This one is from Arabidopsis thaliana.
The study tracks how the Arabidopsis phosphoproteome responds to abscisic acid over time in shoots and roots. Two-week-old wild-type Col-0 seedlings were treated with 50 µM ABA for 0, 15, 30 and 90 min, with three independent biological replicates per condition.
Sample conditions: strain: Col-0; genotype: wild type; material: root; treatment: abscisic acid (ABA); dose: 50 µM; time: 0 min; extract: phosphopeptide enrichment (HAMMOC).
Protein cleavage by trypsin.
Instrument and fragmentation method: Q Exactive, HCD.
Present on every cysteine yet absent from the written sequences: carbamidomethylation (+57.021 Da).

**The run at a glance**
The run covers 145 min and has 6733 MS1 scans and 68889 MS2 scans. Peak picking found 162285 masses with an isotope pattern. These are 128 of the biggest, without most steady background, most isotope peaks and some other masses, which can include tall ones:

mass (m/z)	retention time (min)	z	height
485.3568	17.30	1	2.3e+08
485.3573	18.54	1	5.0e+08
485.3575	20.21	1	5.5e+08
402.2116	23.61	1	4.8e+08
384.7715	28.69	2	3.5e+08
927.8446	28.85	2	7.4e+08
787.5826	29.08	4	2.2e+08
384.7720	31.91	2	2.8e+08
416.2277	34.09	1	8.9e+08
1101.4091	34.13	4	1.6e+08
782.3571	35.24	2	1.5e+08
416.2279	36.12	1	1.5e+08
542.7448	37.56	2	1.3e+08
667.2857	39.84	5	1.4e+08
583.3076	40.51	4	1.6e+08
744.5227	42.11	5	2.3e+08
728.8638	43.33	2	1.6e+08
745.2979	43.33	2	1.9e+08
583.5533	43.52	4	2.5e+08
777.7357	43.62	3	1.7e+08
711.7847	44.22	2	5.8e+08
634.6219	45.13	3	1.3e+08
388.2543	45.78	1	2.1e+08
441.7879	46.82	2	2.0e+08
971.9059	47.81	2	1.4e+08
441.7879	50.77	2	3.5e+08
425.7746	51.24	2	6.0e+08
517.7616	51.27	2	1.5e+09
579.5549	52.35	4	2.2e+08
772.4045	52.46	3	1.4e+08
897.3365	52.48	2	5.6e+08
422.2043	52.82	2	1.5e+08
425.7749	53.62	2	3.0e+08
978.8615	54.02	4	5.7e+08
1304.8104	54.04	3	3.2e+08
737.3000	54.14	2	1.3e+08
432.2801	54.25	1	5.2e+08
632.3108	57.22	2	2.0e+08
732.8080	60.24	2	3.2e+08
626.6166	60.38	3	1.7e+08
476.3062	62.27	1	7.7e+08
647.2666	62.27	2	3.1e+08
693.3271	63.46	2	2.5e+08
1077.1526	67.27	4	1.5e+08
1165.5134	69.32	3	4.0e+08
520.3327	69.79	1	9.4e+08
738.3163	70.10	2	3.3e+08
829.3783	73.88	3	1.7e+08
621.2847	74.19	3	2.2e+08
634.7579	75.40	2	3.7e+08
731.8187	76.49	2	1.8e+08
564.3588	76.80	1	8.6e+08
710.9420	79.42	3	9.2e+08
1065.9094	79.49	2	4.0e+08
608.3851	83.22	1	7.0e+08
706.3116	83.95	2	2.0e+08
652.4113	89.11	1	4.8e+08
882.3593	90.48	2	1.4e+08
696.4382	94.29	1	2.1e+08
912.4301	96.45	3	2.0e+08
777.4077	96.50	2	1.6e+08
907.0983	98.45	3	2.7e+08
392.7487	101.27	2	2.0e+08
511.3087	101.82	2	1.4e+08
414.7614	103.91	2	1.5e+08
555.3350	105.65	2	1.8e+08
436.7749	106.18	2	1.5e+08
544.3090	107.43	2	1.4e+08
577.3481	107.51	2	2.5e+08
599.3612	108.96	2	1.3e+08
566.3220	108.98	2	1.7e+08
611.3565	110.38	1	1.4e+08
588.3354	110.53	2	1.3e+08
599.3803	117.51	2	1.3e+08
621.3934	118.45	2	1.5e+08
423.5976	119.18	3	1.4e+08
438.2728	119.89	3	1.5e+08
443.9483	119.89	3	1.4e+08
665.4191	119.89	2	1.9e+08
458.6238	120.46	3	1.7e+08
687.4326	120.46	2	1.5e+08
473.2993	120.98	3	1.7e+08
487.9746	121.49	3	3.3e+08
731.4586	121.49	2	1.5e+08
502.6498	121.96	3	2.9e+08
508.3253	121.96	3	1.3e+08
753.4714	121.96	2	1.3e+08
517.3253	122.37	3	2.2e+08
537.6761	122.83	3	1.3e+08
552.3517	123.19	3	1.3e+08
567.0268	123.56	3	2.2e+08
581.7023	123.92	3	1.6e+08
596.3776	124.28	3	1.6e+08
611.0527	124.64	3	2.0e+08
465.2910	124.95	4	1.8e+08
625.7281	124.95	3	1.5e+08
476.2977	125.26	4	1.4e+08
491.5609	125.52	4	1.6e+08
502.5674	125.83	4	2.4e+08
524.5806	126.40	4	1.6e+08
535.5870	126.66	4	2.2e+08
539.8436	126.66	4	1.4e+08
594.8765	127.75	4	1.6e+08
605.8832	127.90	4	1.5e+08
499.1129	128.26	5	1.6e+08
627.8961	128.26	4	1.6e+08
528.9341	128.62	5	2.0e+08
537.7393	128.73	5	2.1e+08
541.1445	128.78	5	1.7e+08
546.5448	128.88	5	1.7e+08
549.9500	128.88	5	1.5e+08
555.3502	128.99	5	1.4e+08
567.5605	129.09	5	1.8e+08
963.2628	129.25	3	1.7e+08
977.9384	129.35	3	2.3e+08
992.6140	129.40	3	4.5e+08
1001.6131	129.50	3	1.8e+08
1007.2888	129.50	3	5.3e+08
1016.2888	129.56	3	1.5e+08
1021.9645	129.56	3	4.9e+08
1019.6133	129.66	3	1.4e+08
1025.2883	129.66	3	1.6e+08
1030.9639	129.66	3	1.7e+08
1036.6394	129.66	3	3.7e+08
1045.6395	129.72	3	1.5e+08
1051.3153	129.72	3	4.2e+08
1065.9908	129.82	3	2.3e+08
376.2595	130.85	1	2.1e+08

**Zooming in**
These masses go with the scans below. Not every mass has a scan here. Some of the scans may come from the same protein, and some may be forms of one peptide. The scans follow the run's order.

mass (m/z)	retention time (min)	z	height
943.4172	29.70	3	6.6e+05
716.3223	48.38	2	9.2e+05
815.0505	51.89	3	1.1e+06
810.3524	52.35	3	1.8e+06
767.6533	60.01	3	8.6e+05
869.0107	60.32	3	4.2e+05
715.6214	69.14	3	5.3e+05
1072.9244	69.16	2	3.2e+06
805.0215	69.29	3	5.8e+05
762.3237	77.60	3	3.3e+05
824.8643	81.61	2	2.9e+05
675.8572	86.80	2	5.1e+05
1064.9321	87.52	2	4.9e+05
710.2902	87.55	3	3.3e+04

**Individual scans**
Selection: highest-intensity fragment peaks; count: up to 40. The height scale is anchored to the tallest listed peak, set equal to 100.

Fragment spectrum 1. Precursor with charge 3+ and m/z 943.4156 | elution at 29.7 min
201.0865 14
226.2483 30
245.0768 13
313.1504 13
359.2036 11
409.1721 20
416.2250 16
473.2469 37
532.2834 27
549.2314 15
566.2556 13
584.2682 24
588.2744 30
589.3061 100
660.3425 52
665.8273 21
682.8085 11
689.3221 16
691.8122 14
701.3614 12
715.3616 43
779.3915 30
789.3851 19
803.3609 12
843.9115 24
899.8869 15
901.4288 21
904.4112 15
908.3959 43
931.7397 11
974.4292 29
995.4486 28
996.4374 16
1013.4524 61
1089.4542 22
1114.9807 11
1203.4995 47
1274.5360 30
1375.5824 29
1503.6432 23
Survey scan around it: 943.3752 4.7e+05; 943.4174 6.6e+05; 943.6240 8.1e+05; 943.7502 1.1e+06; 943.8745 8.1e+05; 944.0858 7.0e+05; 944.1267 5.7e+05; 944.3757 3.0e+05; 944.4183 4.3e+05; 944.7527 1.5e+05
Interpreted peaks: int(AE) at 201.0865, int(PSQ) at 313.1504, y3 at 359.2036, b4-NH3 at 409.1721, y4 at 416.2250, y5 at 473.2469, b6-H2O at 566.2556, b6 at 584.2682, y6 at 588.2744, y7 at 689.3221, y8 at 803.3609, y19-NH3++ at 899.8869, y19++ at 908.3959, y10 at 974.4292, b11-H2O at 995.4486, b11 at 1013.4524, y11 at 1089.4542, y12 at 1203.4995, y13 at 1274.5360, y14 at 1375.5824, y16 at 1503.6432
Potential peptides:
1. QPAESAPSSGTPSQGATANDGNNTN[+0.9840]GGPSR, 90%
Protein: Ubiquitin-like domain-containing protein (Q9FH07)

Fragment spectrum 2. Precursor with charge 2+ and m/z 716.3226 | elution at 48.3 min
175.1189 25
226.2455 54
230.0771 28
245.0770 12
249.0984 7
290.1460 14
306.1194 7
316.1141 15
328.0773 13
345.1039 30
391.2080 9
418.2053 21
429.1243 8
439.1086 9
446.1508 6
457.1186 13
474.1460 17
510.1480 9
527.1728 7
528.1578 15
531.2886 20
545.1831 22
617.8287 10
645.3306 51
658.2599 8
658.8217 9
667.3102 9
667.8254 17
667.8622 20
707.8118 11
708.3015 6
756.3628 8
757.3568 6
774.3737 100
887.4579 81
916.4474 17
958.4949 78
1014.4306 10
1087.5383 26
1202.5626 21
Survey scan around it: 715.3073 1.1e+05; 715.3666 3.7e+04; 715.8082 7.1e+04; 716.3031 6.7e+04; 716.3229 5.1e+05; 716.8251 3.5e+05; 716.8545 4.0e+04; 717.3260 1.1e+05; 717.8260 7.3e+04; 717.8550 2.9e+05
Interpreted peaks: y1 at 175.1189, b2 at 230.0771, int(DE) at 245.0770, y2 at 290.1460, int(DEA) at 316.1141, b3-NH3 at 328.0773, b3 at 345.1039, y3 at 418.2053, a4 at 446.1508, b4-NH3 at 457.1186, b4 at 474.1460, b5-H2O at 527.1728, b5-NH3 at 528.1578, y4 at 531.2886, b5 at 545.1831, y5 at 645.3306, parent-NH3++ at 707.8118, y6-H2O at 756.3628, y6 at 774.3737, y7 at 887.4579, y8 at 958.4949, b9 at 1014.4306, y9 at 1087.5383, y10 at 1202.5626
Potential peptides:
1. DNDEALENLQDR, 99%
Protein: Bet1-like SNARE 1-2 (BET12, Q94CG2)

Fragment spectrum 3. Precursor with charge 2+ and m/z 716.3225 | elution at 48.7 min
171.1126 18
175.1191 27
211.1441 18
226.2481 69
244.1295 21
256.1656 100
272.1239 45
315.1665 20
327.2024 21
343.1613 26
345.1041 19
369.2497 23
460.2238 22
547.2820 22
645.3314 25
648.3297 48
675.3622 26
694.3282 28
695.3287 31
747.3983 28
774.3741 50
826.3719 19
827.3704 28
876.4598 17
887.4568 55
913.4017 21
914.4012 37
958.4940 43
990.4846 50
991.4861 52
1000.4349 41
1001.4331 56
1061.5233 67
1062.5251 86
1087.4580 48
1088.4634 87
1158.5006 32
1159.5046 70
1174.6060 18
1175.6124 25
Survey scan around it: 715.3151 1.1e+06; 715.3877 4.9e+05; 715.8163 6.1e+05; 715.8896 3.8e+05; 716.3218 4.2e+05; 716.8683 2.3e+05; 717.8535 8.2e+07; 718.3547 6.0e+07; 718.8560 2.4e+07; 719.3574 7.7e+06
Same precursor as scan 2 and at about the same time. Recurring here: scan 2's b3, y1, y5, y6, y7 and y8.
Interpreted peaks: y1 at 175.1191, b3 at 345.1041, y5 at 645.3314, y6 at 774.3741, y7 at 887.4568, y8 at 958.4940
Potential peptides:
1. DNDEALENLQDR, 90%
Protein: Bet1-like SNARE 1-2 (BET12, Q94CG2)

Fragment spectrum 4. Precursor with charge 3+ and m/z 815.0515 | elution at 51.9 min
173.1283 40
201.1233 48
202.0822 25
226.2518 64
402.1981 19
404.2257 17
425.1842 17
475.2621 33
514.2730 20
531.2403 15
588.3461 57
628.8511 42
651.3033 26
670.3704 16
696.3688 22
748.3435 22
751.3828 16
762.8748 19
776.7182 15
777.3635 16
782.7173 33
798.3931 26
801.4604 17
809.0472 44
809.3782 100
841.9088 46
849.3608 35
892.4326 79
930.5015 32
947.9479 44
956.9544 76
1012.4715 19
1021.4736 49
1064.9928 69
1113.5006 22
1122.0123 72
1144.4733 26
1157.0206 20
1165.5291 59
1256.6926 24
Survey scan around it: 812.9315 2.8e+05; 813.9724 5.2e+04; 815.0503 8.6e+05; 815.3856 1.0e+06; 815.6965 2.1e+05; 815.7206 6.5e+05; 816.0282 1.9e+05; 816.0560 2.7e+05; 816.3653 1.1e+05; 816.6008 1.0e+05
Interpreted peaks: a2 at 173.1283, b2 at 201.1233, int(SN) at 202.0822, b4 at 402.1981, y4 at 404.2257, y5 at 475.2621, b5 at 531.2403, y6 at 588.3461, y12++ at 628.8511, y13-H3PO4++ at 670.3704, y21+++ at 748.3435, y14++ at 762.8748, y15++ at 798.3931, y8 at 801.4604, parent-H2O+++ at 809.0472, parent-NH3+++ at 809.3782, y16++ at 841.9088, y17++ at 892.4326, y9 at 930.5015, y18-H2O++ at 947.9479, y18++ at 956.9544, y19-H2O++ at 1012.4715, y19++ at 1021.4736, y20++ at 1064.9928, y21-NH3++ at 1113.5006, y21++ at 1122.0123, y22-NH3++ at 1157.0206, y22++ at 1165.5291, y12 at 1256.6926
Potential peptides:
1. LSNSEETSAST[+79.9663]PTKENVIASAAR, 90%
2. LSNSEETSAS[+79.9663]TPTKENVIASAAR, 5%
Protein: Leucine-rich repeat protein contains similarity to elicitor-inducible receptor EIR (Q9LUQ2)

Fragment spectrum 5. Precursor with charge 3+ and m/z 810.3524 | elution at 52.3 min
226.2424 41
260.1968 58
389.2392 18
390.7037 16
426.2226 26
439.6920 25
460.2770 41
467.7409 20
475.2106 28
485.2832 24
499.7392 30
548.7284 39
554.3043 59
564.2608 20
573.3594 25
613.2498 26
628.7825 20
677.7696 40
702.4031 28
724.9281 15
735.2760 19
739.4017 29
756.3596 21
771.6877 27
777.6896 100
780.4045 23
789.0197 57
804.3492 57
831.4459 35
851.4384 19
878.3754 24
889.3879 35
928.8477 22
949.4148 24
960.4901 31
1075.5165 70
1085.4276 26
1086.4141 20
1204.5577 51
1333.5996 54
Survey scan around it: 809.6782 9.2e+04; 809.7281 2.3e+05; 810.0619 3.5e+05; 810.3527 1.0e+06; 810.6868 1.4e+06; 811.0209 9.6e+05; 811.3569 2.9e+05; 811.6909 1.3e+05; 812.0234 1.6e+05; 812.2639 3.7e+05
Interpreted peaks: y2 at 260.1968, y3 at 389.2392, b7-H3PO4++ at 390.7037, b8-H3PO4++ at 426.2226, b7++ at 439.6920, y4 at 460.2770, b8++ at 475.2106, b4 at 485.2832, b9-H3PO4++ at 499.7392, b9++ at 548.7284, b5-H3PO4 at 554.3043, b10-H3PO4++ at 564.2608, y5 at 573.3594, b10++ at 613.2498, b11-H3PO4++ at 628.7825, b11++ at 677.7696, y6 at 702.4031, parent-H3PO4+++ at 777.6896, b7-H3PO4 at 780.4045, parent-CH4SO+++ at 789.0197, parent-H2O+++ at 804.3492, y7 at 831.4459, b8-H3PO4 at 851.4384, b7 at 878.3754, y15++ at 889.3879, b15++ at 928.8477, b8 at 949.4148, y8 at 960.4901, y9 at 1075.5165, b18++ at 1085.4276, y10 at 1204.5577, y11 at 1333.5996
Potential peptides:
1. KRAES[+79.9663]PEAM[+15.9949]EEDEEEIAEIK, 99%
Protein: Cell division control protein 48 homolog D (CDC48D, Q9SCN8)

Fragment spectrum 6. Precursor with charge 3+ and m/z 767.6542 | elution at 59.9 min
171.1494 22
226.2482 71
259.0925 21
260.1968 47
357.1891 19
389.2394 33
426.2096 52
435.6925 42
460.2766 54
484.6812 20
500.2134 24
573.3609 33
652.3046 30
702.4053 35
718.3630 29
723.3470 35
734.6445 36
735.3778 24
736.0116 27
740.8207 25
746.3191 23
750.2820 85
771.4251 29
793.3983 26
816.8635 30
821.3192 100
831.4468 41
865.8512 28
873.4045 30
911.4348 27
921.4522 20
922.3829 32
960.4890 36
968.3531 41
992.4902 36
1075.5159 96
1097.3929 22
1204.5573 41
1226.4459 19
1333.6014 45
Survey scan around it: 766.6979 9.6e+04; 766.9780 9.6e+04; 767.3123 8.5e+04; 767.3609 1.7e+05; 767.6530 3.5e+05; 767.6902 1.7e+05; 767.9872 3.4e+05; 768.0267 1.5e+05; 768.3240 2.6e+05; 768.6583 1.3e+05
Compared with scan 5, this peptide measures about 128.09 Da lighter. Recurring here: scan 5's y4, y5, y6, y7, y8, y9, y10 and y11. Shifted by that mass, divided by the ion's charge: that scan's b4 to 357.1891 (b3 here), b7 to 750.2820 (b6 here), b8 to 821.3192 (b7 here), b9++ to 484.6812 (b8++ here).
Interpreted peaks: int(EE) at 259.0925, y2 at 260.1968, b3 at 357.1891, y3 at 389.2394, b4-H3PO4 at 426.2096, b8-H3PO4++ at 435.6925, y4 at 460.2766, b8++ at 484.6812, b9-H3PO4++ at 500.2134, y5 at 573.3609, b6-H3PO4 at 652.3046, y6 at 702.4053, b7-H3PO4 at 723.3470, y12++ at 740.8207, parent-CH4SO+++ at 746.3191, b6 at 750.2820, b7 at 821.3192, y7 at 831.4468, y8 at 960.4890, b8 at 968.3531, y9 at 1075.5159, b9 at 1097.3929, y10 at 1204.5573, b10 at 1226.4459, y11 at 1333.6014
Potential peptides:
1. RAES[+79.9663]PEAM[+15.9949]EEDEEEIAEIK, 99%
Protein: Cell division control protein 48 homolog D (CDC48D, Q9SCN8)

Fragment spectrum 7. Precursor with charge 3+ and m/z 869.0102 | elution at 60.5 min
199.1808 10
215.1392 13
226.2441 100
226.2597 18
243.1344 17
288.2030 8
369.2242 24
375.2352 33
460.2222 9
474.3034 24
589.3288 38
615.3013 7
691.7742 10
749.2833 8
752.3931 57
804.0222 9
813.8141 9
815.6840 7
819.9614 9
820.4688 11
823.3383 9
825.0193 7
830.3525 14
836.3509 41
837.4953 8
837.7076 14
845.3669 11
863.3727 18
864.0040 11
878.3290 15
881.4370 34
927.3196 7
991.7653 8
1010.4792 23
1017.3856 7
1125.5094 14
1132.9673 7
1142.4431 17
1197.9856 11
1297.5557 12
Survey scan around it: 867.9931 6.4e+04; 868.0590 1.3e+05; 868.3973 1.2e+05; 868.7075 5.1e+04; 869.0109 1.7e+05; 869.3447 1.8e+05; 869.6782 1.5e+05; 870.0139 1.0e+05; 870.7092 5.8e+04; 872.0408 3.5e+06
Interpreted peaks: a2 at 215.1392, b2 at 243.1344, y2 at 288.2030, y3 at 375.2352, y4 at 474.3034, y5 at 589.3288, b5 at 615.3013, b12-H3PO4++ at 691.7742, b13-H3PO4++ at 749.2833, y6 at 752.3931, b14-H3PO4++ at 813.8141, parent-H3PO4+++ at 836.3509, b7-H2O at 845.3669, b15-H3PO4++ at 878.3290, y7 at 881.4370, b15++ at 927.3196, y8 at 1010.4792, b17-H3PO4++ at 1017.3856, y9 at 1125.5094, y19-H3PO4++ at 1132.9673, y11 at 1297.5557
Potential peptides:
1. IEKDETM[+15.9949]YS[+79.9663]DGDDEEYDVSIR, 80%
2. IEKDET[+79.9663]M[+15.9949]YSDGDDEEYDVSIR, 15%
Protein: U-box domain-containing protein 63 (PUB63, Q58FY4)

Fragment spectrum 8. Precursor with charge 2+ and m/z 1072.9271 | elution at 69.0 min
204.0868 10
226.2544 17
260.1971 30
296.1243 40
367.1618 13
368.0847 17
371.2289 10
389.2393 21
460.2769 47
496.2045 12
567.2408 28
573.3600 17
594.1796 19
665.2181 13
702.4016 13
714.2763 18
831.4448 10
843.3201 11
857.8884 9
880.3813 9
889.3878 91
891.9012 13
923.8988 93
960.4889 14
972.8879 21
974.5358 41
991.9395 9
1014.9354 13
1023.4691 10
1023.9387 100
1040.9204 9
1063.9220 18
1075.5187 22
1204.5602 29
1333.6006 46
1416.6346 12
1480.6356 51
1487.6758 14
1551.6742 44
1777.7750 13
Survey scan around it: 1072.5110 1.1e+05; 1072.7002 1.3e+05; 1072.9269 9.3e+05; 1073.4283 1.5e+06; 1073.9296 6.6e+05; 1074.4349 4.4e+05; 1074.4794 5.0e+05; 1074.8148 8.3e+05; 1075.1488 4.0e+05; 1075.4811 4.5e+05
Relative to scan 6, the neutral mass is about 156.10 Da lighter. Shared peaks include that scan's y4, y5, y6, y7, y8, y9, y10 and y11. Shifted by that mass: that scan's b6 to 594.1796 (b5 here), b7 to 665.2181 (b6 here).
Interpreted peaks: y2 at 260.1971, b4-H3PO4 at 367.1618, b3 at 368.0847, y3-H2O at 371.2289, y3 at 389.2393, y4 at 460.2769, b5-H3PO4 at 496.2045, b6-H3PO4 at 567.2408, y5 at 573.3600, b5 at 594.1796, b6 at 665.2181, y6 at 702.4016, b7-H3PO4 at 714.2763, y7 at 831.4448, b8-H3PO4 at 843.3201, y15-H2O++ at 880.3813, y15++ at 889.3878, y16-H3PO4++ at 923.8988, y8 at 960.4889, y16++ at 972.8879, parent-H3PO4++ at 1023.9387, parent-H2O++ at 1063.9220, y9 at 1075.5187, y10 at 1204.5602, y11 at 1333.6006, y12-CH4SO at 1416.6346, y12 at 1480.6356, y13-CH4SO at 1487.6758, y13 at 1551.6742, y15 at 1777.7750
Potential peptides:
1. AES[+79.9663]PEAM[+15.9949]EEDEEEIAEIK, 99%
Protein: Cell division control protein 48 homolog D (CDC48D, Q9SCN8)

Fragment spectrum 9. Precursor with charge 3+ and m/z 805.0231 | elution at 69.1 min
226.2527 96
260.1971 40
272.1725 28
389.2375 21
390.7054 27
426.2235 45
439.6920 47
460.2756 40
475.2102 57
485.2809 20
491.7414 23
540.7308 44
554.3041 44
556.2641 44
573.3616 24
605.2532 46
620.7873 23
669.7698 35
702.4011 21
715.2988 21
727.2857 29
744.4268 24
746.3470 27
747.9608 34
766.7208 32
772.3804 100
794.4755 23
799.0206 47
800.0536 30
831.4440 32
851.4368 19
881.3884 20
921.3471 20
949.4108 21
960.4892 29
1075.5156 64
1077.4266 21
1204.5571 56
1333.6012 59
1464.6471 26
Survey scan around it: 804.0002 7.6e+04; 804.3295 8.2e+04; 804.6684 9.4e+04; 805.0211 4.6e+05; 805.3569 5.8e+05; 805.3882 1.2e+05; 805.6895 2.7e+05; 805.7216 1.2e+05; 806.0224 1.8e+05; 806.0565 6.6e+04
Relative to scan 5, the neutral mass is about 15.99 Da lighter. The peaks in common include scan 5's y4, y5, y6, y7, y8, y9, y10 and y11. Moved by the same mass, divided by the ion's charge: scan 5's b9++ to 540.7308, b10++ to 605.2532, b11++ to 669.7698, b18++ to 1077.4266, y15++ to 881.3884.
Interpreted peaks: y2 at 260.1971, y3 at 389.2375, b7-H3PO4++ at 390.7054, b8-H3PO4++ at 426.2235, b7++ at 439.6920, y4 at 460.2756, b8++ at 475.2102, b4 at 485.2809, b9-H3PO4++ at 491.7414, b9++ at 540.7308, b5-H3PO4 at 554.3041, b10-H3PO4++ at 556.2641, y5 at 573.3616, b10++ at 605.2532, b11-H3PO4++ at 620.7873, b11++ at 669.7698, y6 at 702.4011, b12++ at 727.2857, parent-H2O+++ at 799.0206, y7 at 831.4440, b8-H3PO4 at 851.4368, y15++ at 881.3884, b8 at 949.4108, y8 at 960.4892, y9 at 1075.5156, b18++ at 1077.4266, y10 at 1204.5571, y11 at 1333.6012, y12 at 1464.6471
Potential peptides:
1. KRAES[+79.9663]PEAMEEDEEEIAEIK, 99%
Protein: Cell division control protein 48 homolog D (CDC48D, Q9SCN8)

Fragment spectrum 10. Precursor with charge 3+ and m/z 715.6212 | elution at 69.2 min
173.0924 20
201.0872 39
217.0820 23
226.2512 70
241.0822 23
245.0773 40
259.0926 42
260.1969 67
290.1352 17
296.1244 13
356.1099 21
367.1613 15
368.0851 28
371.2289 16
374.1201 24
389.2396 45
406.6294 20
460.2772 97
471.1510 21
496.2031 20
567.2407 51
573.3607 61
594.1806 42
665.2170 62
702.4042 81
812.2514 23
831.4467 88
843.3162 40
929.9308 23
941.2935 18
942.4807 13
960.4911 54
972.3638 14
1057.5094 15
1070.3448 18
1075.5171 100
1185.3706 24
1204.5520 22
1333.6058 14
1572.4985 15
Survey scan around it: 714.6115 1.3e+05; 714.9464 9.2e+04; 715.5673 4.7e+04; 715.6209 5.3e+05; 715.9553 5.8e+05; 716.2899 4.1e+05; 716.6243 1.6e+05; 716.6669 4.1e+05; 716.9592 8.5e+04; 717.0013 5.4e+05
The same neutral mass as scan 8, in a different charge state and at about the same time. Recurring here: that scan's y4, y5, y6, y7, y8, y9, y10 and y11.
Interpreted peaks: a2 at 173.0924, b2 at 201.0872, int(ED-CO) at 217.0820, int(EE-H2O) at 241.0822, int(ED) at 245.0773, int(EE) at 259.0926, y2 at 260.1969, int(EED-H2O) at 356.1099, b4-H3PO4 at 367.1613, b3 at 368.0851, y3-H2O at 371.2289, int(EED) at 374.1201, y3 at 389.2396, y4 at 460.2772, b5-H3PO4 at 496.2031, b6-H3PO4 at 567.2407, y5 at 573.3607, b5 at 594.1806, b6 at 665.2170, y6 at 702.4042, b7 at 812.2514, y7 at 831.4467, b8-H3PO4 at 843.3162, b8 at 941.2935, y8-H2O at 942.4807, y8 at 960.4911, b9-H3PO4 at 972.3638, y9-H2O at 1057.5094, b9 at 1070.3448, y9 at 1075.5171, b10 at 1185.3706, y10 at 1204.5520, y11 at 1333.6058, b13 at 1572.4985
Potential peptides:
1. AES[+79.9663]PEAM[+15.9949]EEDEEEIAEIK, 99%
Protein: Cell division control protein 48 homolog D (CDC48D, Q9SCN8)

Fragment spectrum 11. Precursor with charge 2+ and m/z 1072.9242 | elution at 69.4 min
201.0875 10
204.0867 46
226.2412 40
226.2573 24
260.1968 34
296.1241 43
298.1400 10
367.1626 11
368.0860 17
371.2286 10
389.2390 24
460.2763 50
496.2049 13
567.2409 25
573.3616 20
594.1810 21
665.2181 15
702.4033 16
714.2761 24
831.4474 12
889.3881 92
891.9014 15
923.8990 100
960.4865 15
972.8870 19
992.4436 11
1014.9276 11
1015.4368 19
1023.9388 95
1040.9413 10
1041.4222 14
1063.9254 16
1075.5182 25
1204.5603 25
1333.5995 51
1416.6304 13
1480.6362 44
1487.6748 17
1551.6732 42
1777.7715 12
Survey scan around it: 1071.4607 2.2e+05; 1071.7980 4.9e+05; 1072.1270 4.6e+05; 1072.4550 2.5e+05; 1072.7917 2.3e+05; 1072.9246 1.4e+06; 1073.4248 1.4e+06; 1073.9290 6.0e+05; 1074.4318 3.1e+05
Same precursor as scan 8 and at about the same time. Recurring here: that scan's y9, y10, y11, y12, y13, y15, y15++ and y16++.
Interpreted peaks: b2 at 201.0875, y2 at 260.1968, int(PEA) at 298.1400, b4-H3PO4 at 367.1626, b3 at 368.0860, y3-H2O at 371.2286, y3 at 389.2390, y4 at 460.2763, b5-H3PO4 at 496.2049, b6-H3PO4 at 567.2409, y5 at 573.3616, b5 at 594.1810, b6 at 665.2181, y6 at 702.4033, b7-H3PO4 at 714.2761, y7 at 831.4474, y15++ at 889.3881, y16-H3PO4++ at 923.8990, y8 at 960.4865, y16++ at 972.8870, parent-H3PO4++ at 1023.9388, parent-H2O++ at 1063.9254, y9 at 1075.5182, y10 at 1204.5603, y11 at 1333.5995, y12-CH4SO at 1416.6304, y12 at 1480.6362, y13-CH4SO at 1487.6748, y13 at 1551.6732, y15 at 1777.7715
Potential peptides:
1. AES[+79.9663]PEAM[+15.9949]EEDEEEIAEIK, 99%
Protein: Cell division control protein 48 homolog D (CDC48D, Q9SCN8)

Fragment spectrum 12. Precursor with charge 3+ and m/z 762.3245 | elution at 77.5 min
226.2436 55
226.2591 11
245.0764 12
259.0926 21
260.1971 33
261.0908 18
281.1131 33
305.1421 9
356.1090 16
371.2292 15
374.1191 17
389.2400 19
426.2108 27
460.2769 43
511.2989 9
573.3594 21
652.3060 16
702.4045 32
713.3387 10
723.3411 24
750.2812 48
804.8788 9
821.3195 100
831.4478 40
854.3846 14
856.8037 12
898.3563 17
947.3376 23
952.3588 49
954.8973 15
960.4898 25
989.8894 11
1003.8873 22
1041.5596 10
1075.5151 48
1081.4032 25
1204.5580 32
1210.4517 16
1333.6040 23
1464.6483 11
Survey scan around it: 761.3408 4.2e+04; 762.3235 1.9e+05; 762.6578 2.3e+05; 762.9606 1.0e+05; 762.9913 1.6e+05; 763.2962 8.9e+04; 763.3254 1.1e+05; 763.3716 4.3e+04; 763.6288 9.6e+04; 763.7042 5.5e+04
Relative to scan 6, the neutral mass is about 15.99 Da lighter. Recurring here: scan 6's y4, y5, y6, y7, y8, y9, y10 and y11. Moved by the same mass: scan 6's b8 to 952.3588, b9 to 1081.4032, b10 to 1210.4517.
Interpreted peaks: int(ED) at 245.0764, int(EE) at 259.0926, y2 at 260.1971, int(ME) at 261.0908, int(EED-H2O) at 356.1090, y3-H2O at 371.2292, int(EED) at 374.1191, y3 at 389.2400, b4-H3PO4 at 426.2108, y4 at 460.2769, y5 at 573.3594, b6-H3PO4 at 652.3060, y6 at 702.4045, b7-H3PO4 at 723.3411, b6 at 750.2812, b7 at 821.3195, y7 at 831.4478, b8-H3PO4 at 854.3846, b14++ at 856.8037, b8 at 952.3588, y8 at 960.4898, y9 at 1075.5151, b9 at 1081.4032, y10 at 1204.5580, b10 at 1210.4517, y11 at 1333.6040, y12 at 1464.6483
Potential peptides:
1. RAES[+79.9663]PEAMEEDEEEIAEIK, 99%
Protein: Cell division control protein 48 homolog D (CDC48D, Q9SCN8)

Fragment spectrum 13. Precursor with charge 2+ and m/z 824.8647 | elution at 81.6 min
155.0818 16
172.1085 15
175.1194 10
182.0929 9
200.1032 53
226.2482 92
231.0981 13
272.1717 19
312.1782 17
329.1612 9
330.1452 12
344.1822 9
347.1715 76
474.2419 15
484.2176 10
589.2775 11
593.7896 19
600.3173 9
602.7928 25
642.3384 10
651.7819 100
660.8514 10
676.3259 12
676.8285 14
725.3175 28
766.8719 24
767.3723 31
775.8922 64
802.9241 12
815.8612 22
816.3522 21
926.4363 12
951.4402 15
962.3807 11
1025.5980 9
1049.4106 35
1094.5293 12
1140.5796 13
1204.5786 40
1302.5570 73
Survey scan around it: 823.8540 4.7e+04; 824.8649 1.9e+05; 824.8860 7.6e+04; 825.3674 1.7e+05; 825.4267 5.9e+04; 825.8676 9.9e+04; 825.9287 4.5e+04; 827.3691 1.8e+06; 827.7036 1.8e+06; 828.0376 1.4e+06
Interpreted peaks: int(PG) at 155.0818, a2 at 172.1085, y1 at 175.1194, b2-H2O at 182.0929, b2 at 200.1032, y2 at 272.1717, b3-H2O at 329.1612, b3-NH3 at 330.1452, b3 at 347.1715, b5-NH3 at 484.2176, y5-H3PO4 at 589.2775, b6 at 600.3173, y11-H3PO4++ at 602.7928, y11++ at 651.7819, y12-H3PO4++ at 676.3259, y12-H3PO4++ isotope at 676.8285, y12++ at 725.3175, parent-H2O++ at 815.8612, parent-NH3++ at 816.3522, y8-H3PO4 at 951.4402, y7 at 962.3807, y8 at 1049.4106, y11-H3PO4 at 1204.5786, y11 at 1302.5570
Potential peptides:
1. QAFPGVSFQTS[+79.9663]M[+15.9949]PR, 70%
2. QAFPGVSFQT[+79.9663]SM[+15.9949]PR, 30%
Protein: Ubiquitin-like domain-containing protein (Q9FH07)

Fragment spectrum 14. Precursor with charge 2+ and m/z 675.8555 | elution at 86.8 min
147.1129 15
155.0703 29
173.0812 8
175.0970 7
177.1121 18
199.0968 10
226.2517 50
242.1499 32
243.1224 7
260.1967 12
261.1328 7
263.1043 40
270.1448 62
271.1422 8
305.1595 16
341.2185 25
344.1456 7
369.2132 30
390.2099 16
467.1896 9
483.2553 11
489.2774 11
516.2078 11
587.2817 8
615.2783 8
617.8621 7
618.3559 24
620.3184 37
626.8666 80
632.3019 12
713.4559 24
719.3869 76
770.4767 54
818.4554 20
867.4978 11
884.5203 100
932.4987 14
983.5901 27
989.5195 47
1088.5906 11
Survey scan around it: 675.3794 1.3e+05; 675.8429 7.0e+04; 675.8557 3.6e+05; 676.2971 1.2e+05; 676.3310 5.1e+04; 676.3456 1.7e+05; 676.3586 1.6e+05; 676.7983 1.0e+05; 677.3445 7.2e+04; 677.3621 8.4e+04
Interpreted peaks: y1 at 147.1129, y2 at 260.1967, b3-H3PO4 at 270.1448, int(VNG) at 271.1422, b4-H3PO4 at 369.2132, b4 at 467.1896, b5-H3PO4 at 483.2553, parent-H3PO4++ at 626.8666, y7 at 713.4559, y8 at 770.4767, y9-NH3 at 867.4978, y9 at 884.5203, y10 at 983.5901
Potential peptides:
1. SS[+79.9663]LVNGPTAALLK, 60%
2. S[+79.9663]SLVNGPTAALLK, 40%
Protein: Leucine-rich repeat protein contains similarity to elicitor-inducible receptor EIR (Q9LUQ2)

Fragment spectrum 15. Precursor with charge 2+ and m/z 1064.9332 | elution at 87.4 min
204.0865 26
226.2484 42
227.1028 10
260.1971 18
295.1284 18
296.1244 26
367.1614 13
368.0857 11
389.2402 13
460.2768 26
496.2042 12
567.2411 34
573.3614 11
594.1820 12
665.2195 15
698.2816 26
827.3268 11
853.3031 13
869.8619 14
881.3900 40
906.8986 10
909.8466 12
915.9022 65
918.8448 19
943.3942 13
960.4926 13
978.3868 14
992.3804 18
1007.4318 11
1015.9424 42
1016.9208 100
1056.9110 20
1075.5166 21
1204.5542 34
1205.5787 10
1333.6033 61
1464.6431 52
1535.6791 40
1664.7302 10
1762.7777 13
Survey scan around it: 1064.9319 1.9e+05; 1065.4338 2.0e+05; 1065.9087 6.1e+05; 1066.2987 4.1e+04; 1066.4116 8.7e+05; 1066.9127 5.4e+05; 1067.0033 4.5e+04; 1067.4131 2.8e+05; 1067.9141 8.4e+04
Compared with scan 11, this peptide measures about 15.98 Da lighter. Shared peaks include scan 11's y2, y3, y4, y5, y8, y9, y10 and y11. Shifted by that mass, divided by the ion's charge: that scan's y12 to 1464.6431, y13 to 1535.6791, y15++ to 881.3900.
Interpreted peaks: int(PE) at 227.1028, y2 at 260.1971, b4-H3PO4 at 367.1614, b3 at 368.0857, y3 at 389.2402, y4 at 460.2768, b5-H3PO4 at 496.2042, b6-H3PO4 at 567.2411, y5 at 573.3614, b5 at 594.1820, b6 at 665.2195, b7-H3PO4 at 698.2816, b8-H3PO4 at 827.3268, y15++ at 881.3900, y16-H3PO4++ at 915.9022, y8 at 960.4926, parent-H3PO4++ at 1015.9424, y9 at 1075.5166, y10 at 1204.5542, y11 at 1333.6033, y12 at 1464.6431, y13 at 1535.6791, y14 at 1664.7302
Potential peptides:
1. AES[+79.9663]PEAMEEDEEEIAEIK, 99%
Protein: Cell division control protein 48 homolog D (CDC48D, Q9SCN8)

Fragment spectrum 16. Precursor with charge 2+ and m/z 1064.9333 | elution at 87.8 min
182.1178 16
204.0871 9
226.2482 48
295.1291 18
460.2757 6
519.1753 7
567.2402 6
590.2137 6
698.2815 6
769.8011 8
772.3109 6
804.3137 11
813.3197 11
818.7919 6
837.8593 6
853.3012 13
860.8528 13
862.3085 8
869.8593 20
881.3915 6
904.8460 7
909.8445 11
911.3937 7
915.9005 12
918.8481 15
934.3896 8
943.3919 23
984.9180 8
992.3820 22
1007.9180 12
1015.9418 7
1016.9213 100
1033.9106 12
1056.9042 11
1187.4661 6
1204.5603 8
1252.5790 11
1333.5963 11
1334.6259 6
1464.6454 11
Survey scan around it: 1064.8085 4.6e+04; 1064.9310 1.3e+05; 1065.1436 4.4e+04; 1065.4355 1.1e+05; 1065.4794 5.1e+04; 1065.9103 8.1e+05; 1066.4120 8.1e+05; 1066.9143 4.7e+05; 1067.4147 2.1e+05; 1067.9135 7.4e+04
The same precursor as scan 15 and at about the same time. The peaks in common include that scan's y4, y10, y11, y12 and y15++.
Interpreted peaks: y4 at 460.2757, b6-H3PO4 at 567.2402, b7-H3PO4 at 698.2815, y15++ at 881.3915, y16-H3PO4++ at 915.9005, parent-H3PO4++ at 1015.9418, y10 at 1204.5603, y11 at 1333.5963, y12 at 1464.6454
Potential peptides:
1. AES[+79.9663]PEAMEEDEEEIAEIK, 90%
Protein: Cell division control protein 48 homolog D (CDC48D, Q9SCN8)

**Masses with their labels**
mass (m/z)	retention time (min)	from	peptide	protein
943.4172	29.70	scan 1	QPAESAPSSGTPSQGATANDGNNTN[+0.9840]GGPSR	Ubiquitin-like domain-containing protein (Q9FH07)
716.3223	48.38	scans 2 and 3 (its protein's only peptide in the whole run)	DNDEALENLQDR	BET12 (rests on one peptide)
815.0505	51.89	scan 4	LSNSEETSAST[+79.9663]PTKENVIASAAR (site uncertain)	Leucine-rich repeat protein contains similarity to elicitor-inducible receptor EIR (Q9LUQ2)
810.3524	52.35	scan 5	KRAES[+79.9663]PEAM[+15.9949]EEDEEEIAEIK	CDC48D
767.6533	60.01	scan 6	RAES[+79.9663]PEAM[+15.9949]EEDEEEIAEIK	CDC48D
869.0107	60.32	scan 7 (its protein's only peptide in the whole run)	IEKDETM[+15.9949]YS[+79.9663]DGDDEEYDVSIR (site uncertain)	PUB63 (rests on one peptide)
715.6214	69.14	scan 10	AES[+79.9663]PEAM[+15.9949]EEDEEEIAEIK	CDC48D
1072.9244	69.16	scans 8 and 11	AES[+79.9663]PEAM[+15.9949]EEDEEEIAEIK	CDC48D
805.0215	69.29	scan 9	KRAES[+79.9663]PEAMEEDEEEIAEIK	CDC48D
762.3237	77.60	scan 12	RAES[+79.9663]PEAMEEDEEEIAEIK	CDC48D
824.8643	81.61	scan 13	QAFPGVSFQTS[+79.9663]M[+15.9949]PR (site uncertain)	Ubiquitin-like domain-containing protein (Q9FH07)
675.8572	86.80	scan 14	SS[+79.9663]LVNGPTAALLK (site uncertain)	Leucine-rich repeat protein contains similarity to elicitor-inducible receptor EIR (Q9LUQ2)
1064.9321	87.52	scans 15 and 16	AES[+79.9663]PEAMEEDEEEIAEIK	CDC48D
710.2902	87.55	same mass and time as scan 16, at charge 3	AES[+79.9663]PEAMEEDEEEIAEIK	CDC48D

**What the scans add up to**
- Scans 1 and 13: 2 peptides of Ubiquitin-like domain-containing protein (Q9FH07). These scans cover residues 119-148 and 239-252 of its 902 residues.
- Scans 4 and 14: 2 peptides of Leucine-rich repeat protein contains similarity to elicitor-inducible receptor EIR (Q9LUQ2). These scans cover residues 315-327 and 333-355 of its 594 residues.
- Scans 5, 6, 8, 9, 10, 11, 12, 15 and 16: 3 peptides of Cell division control protein 48 homolog D (CDC48D, Q9SCN8). These scans cover residues 716-735 of its 815 residues.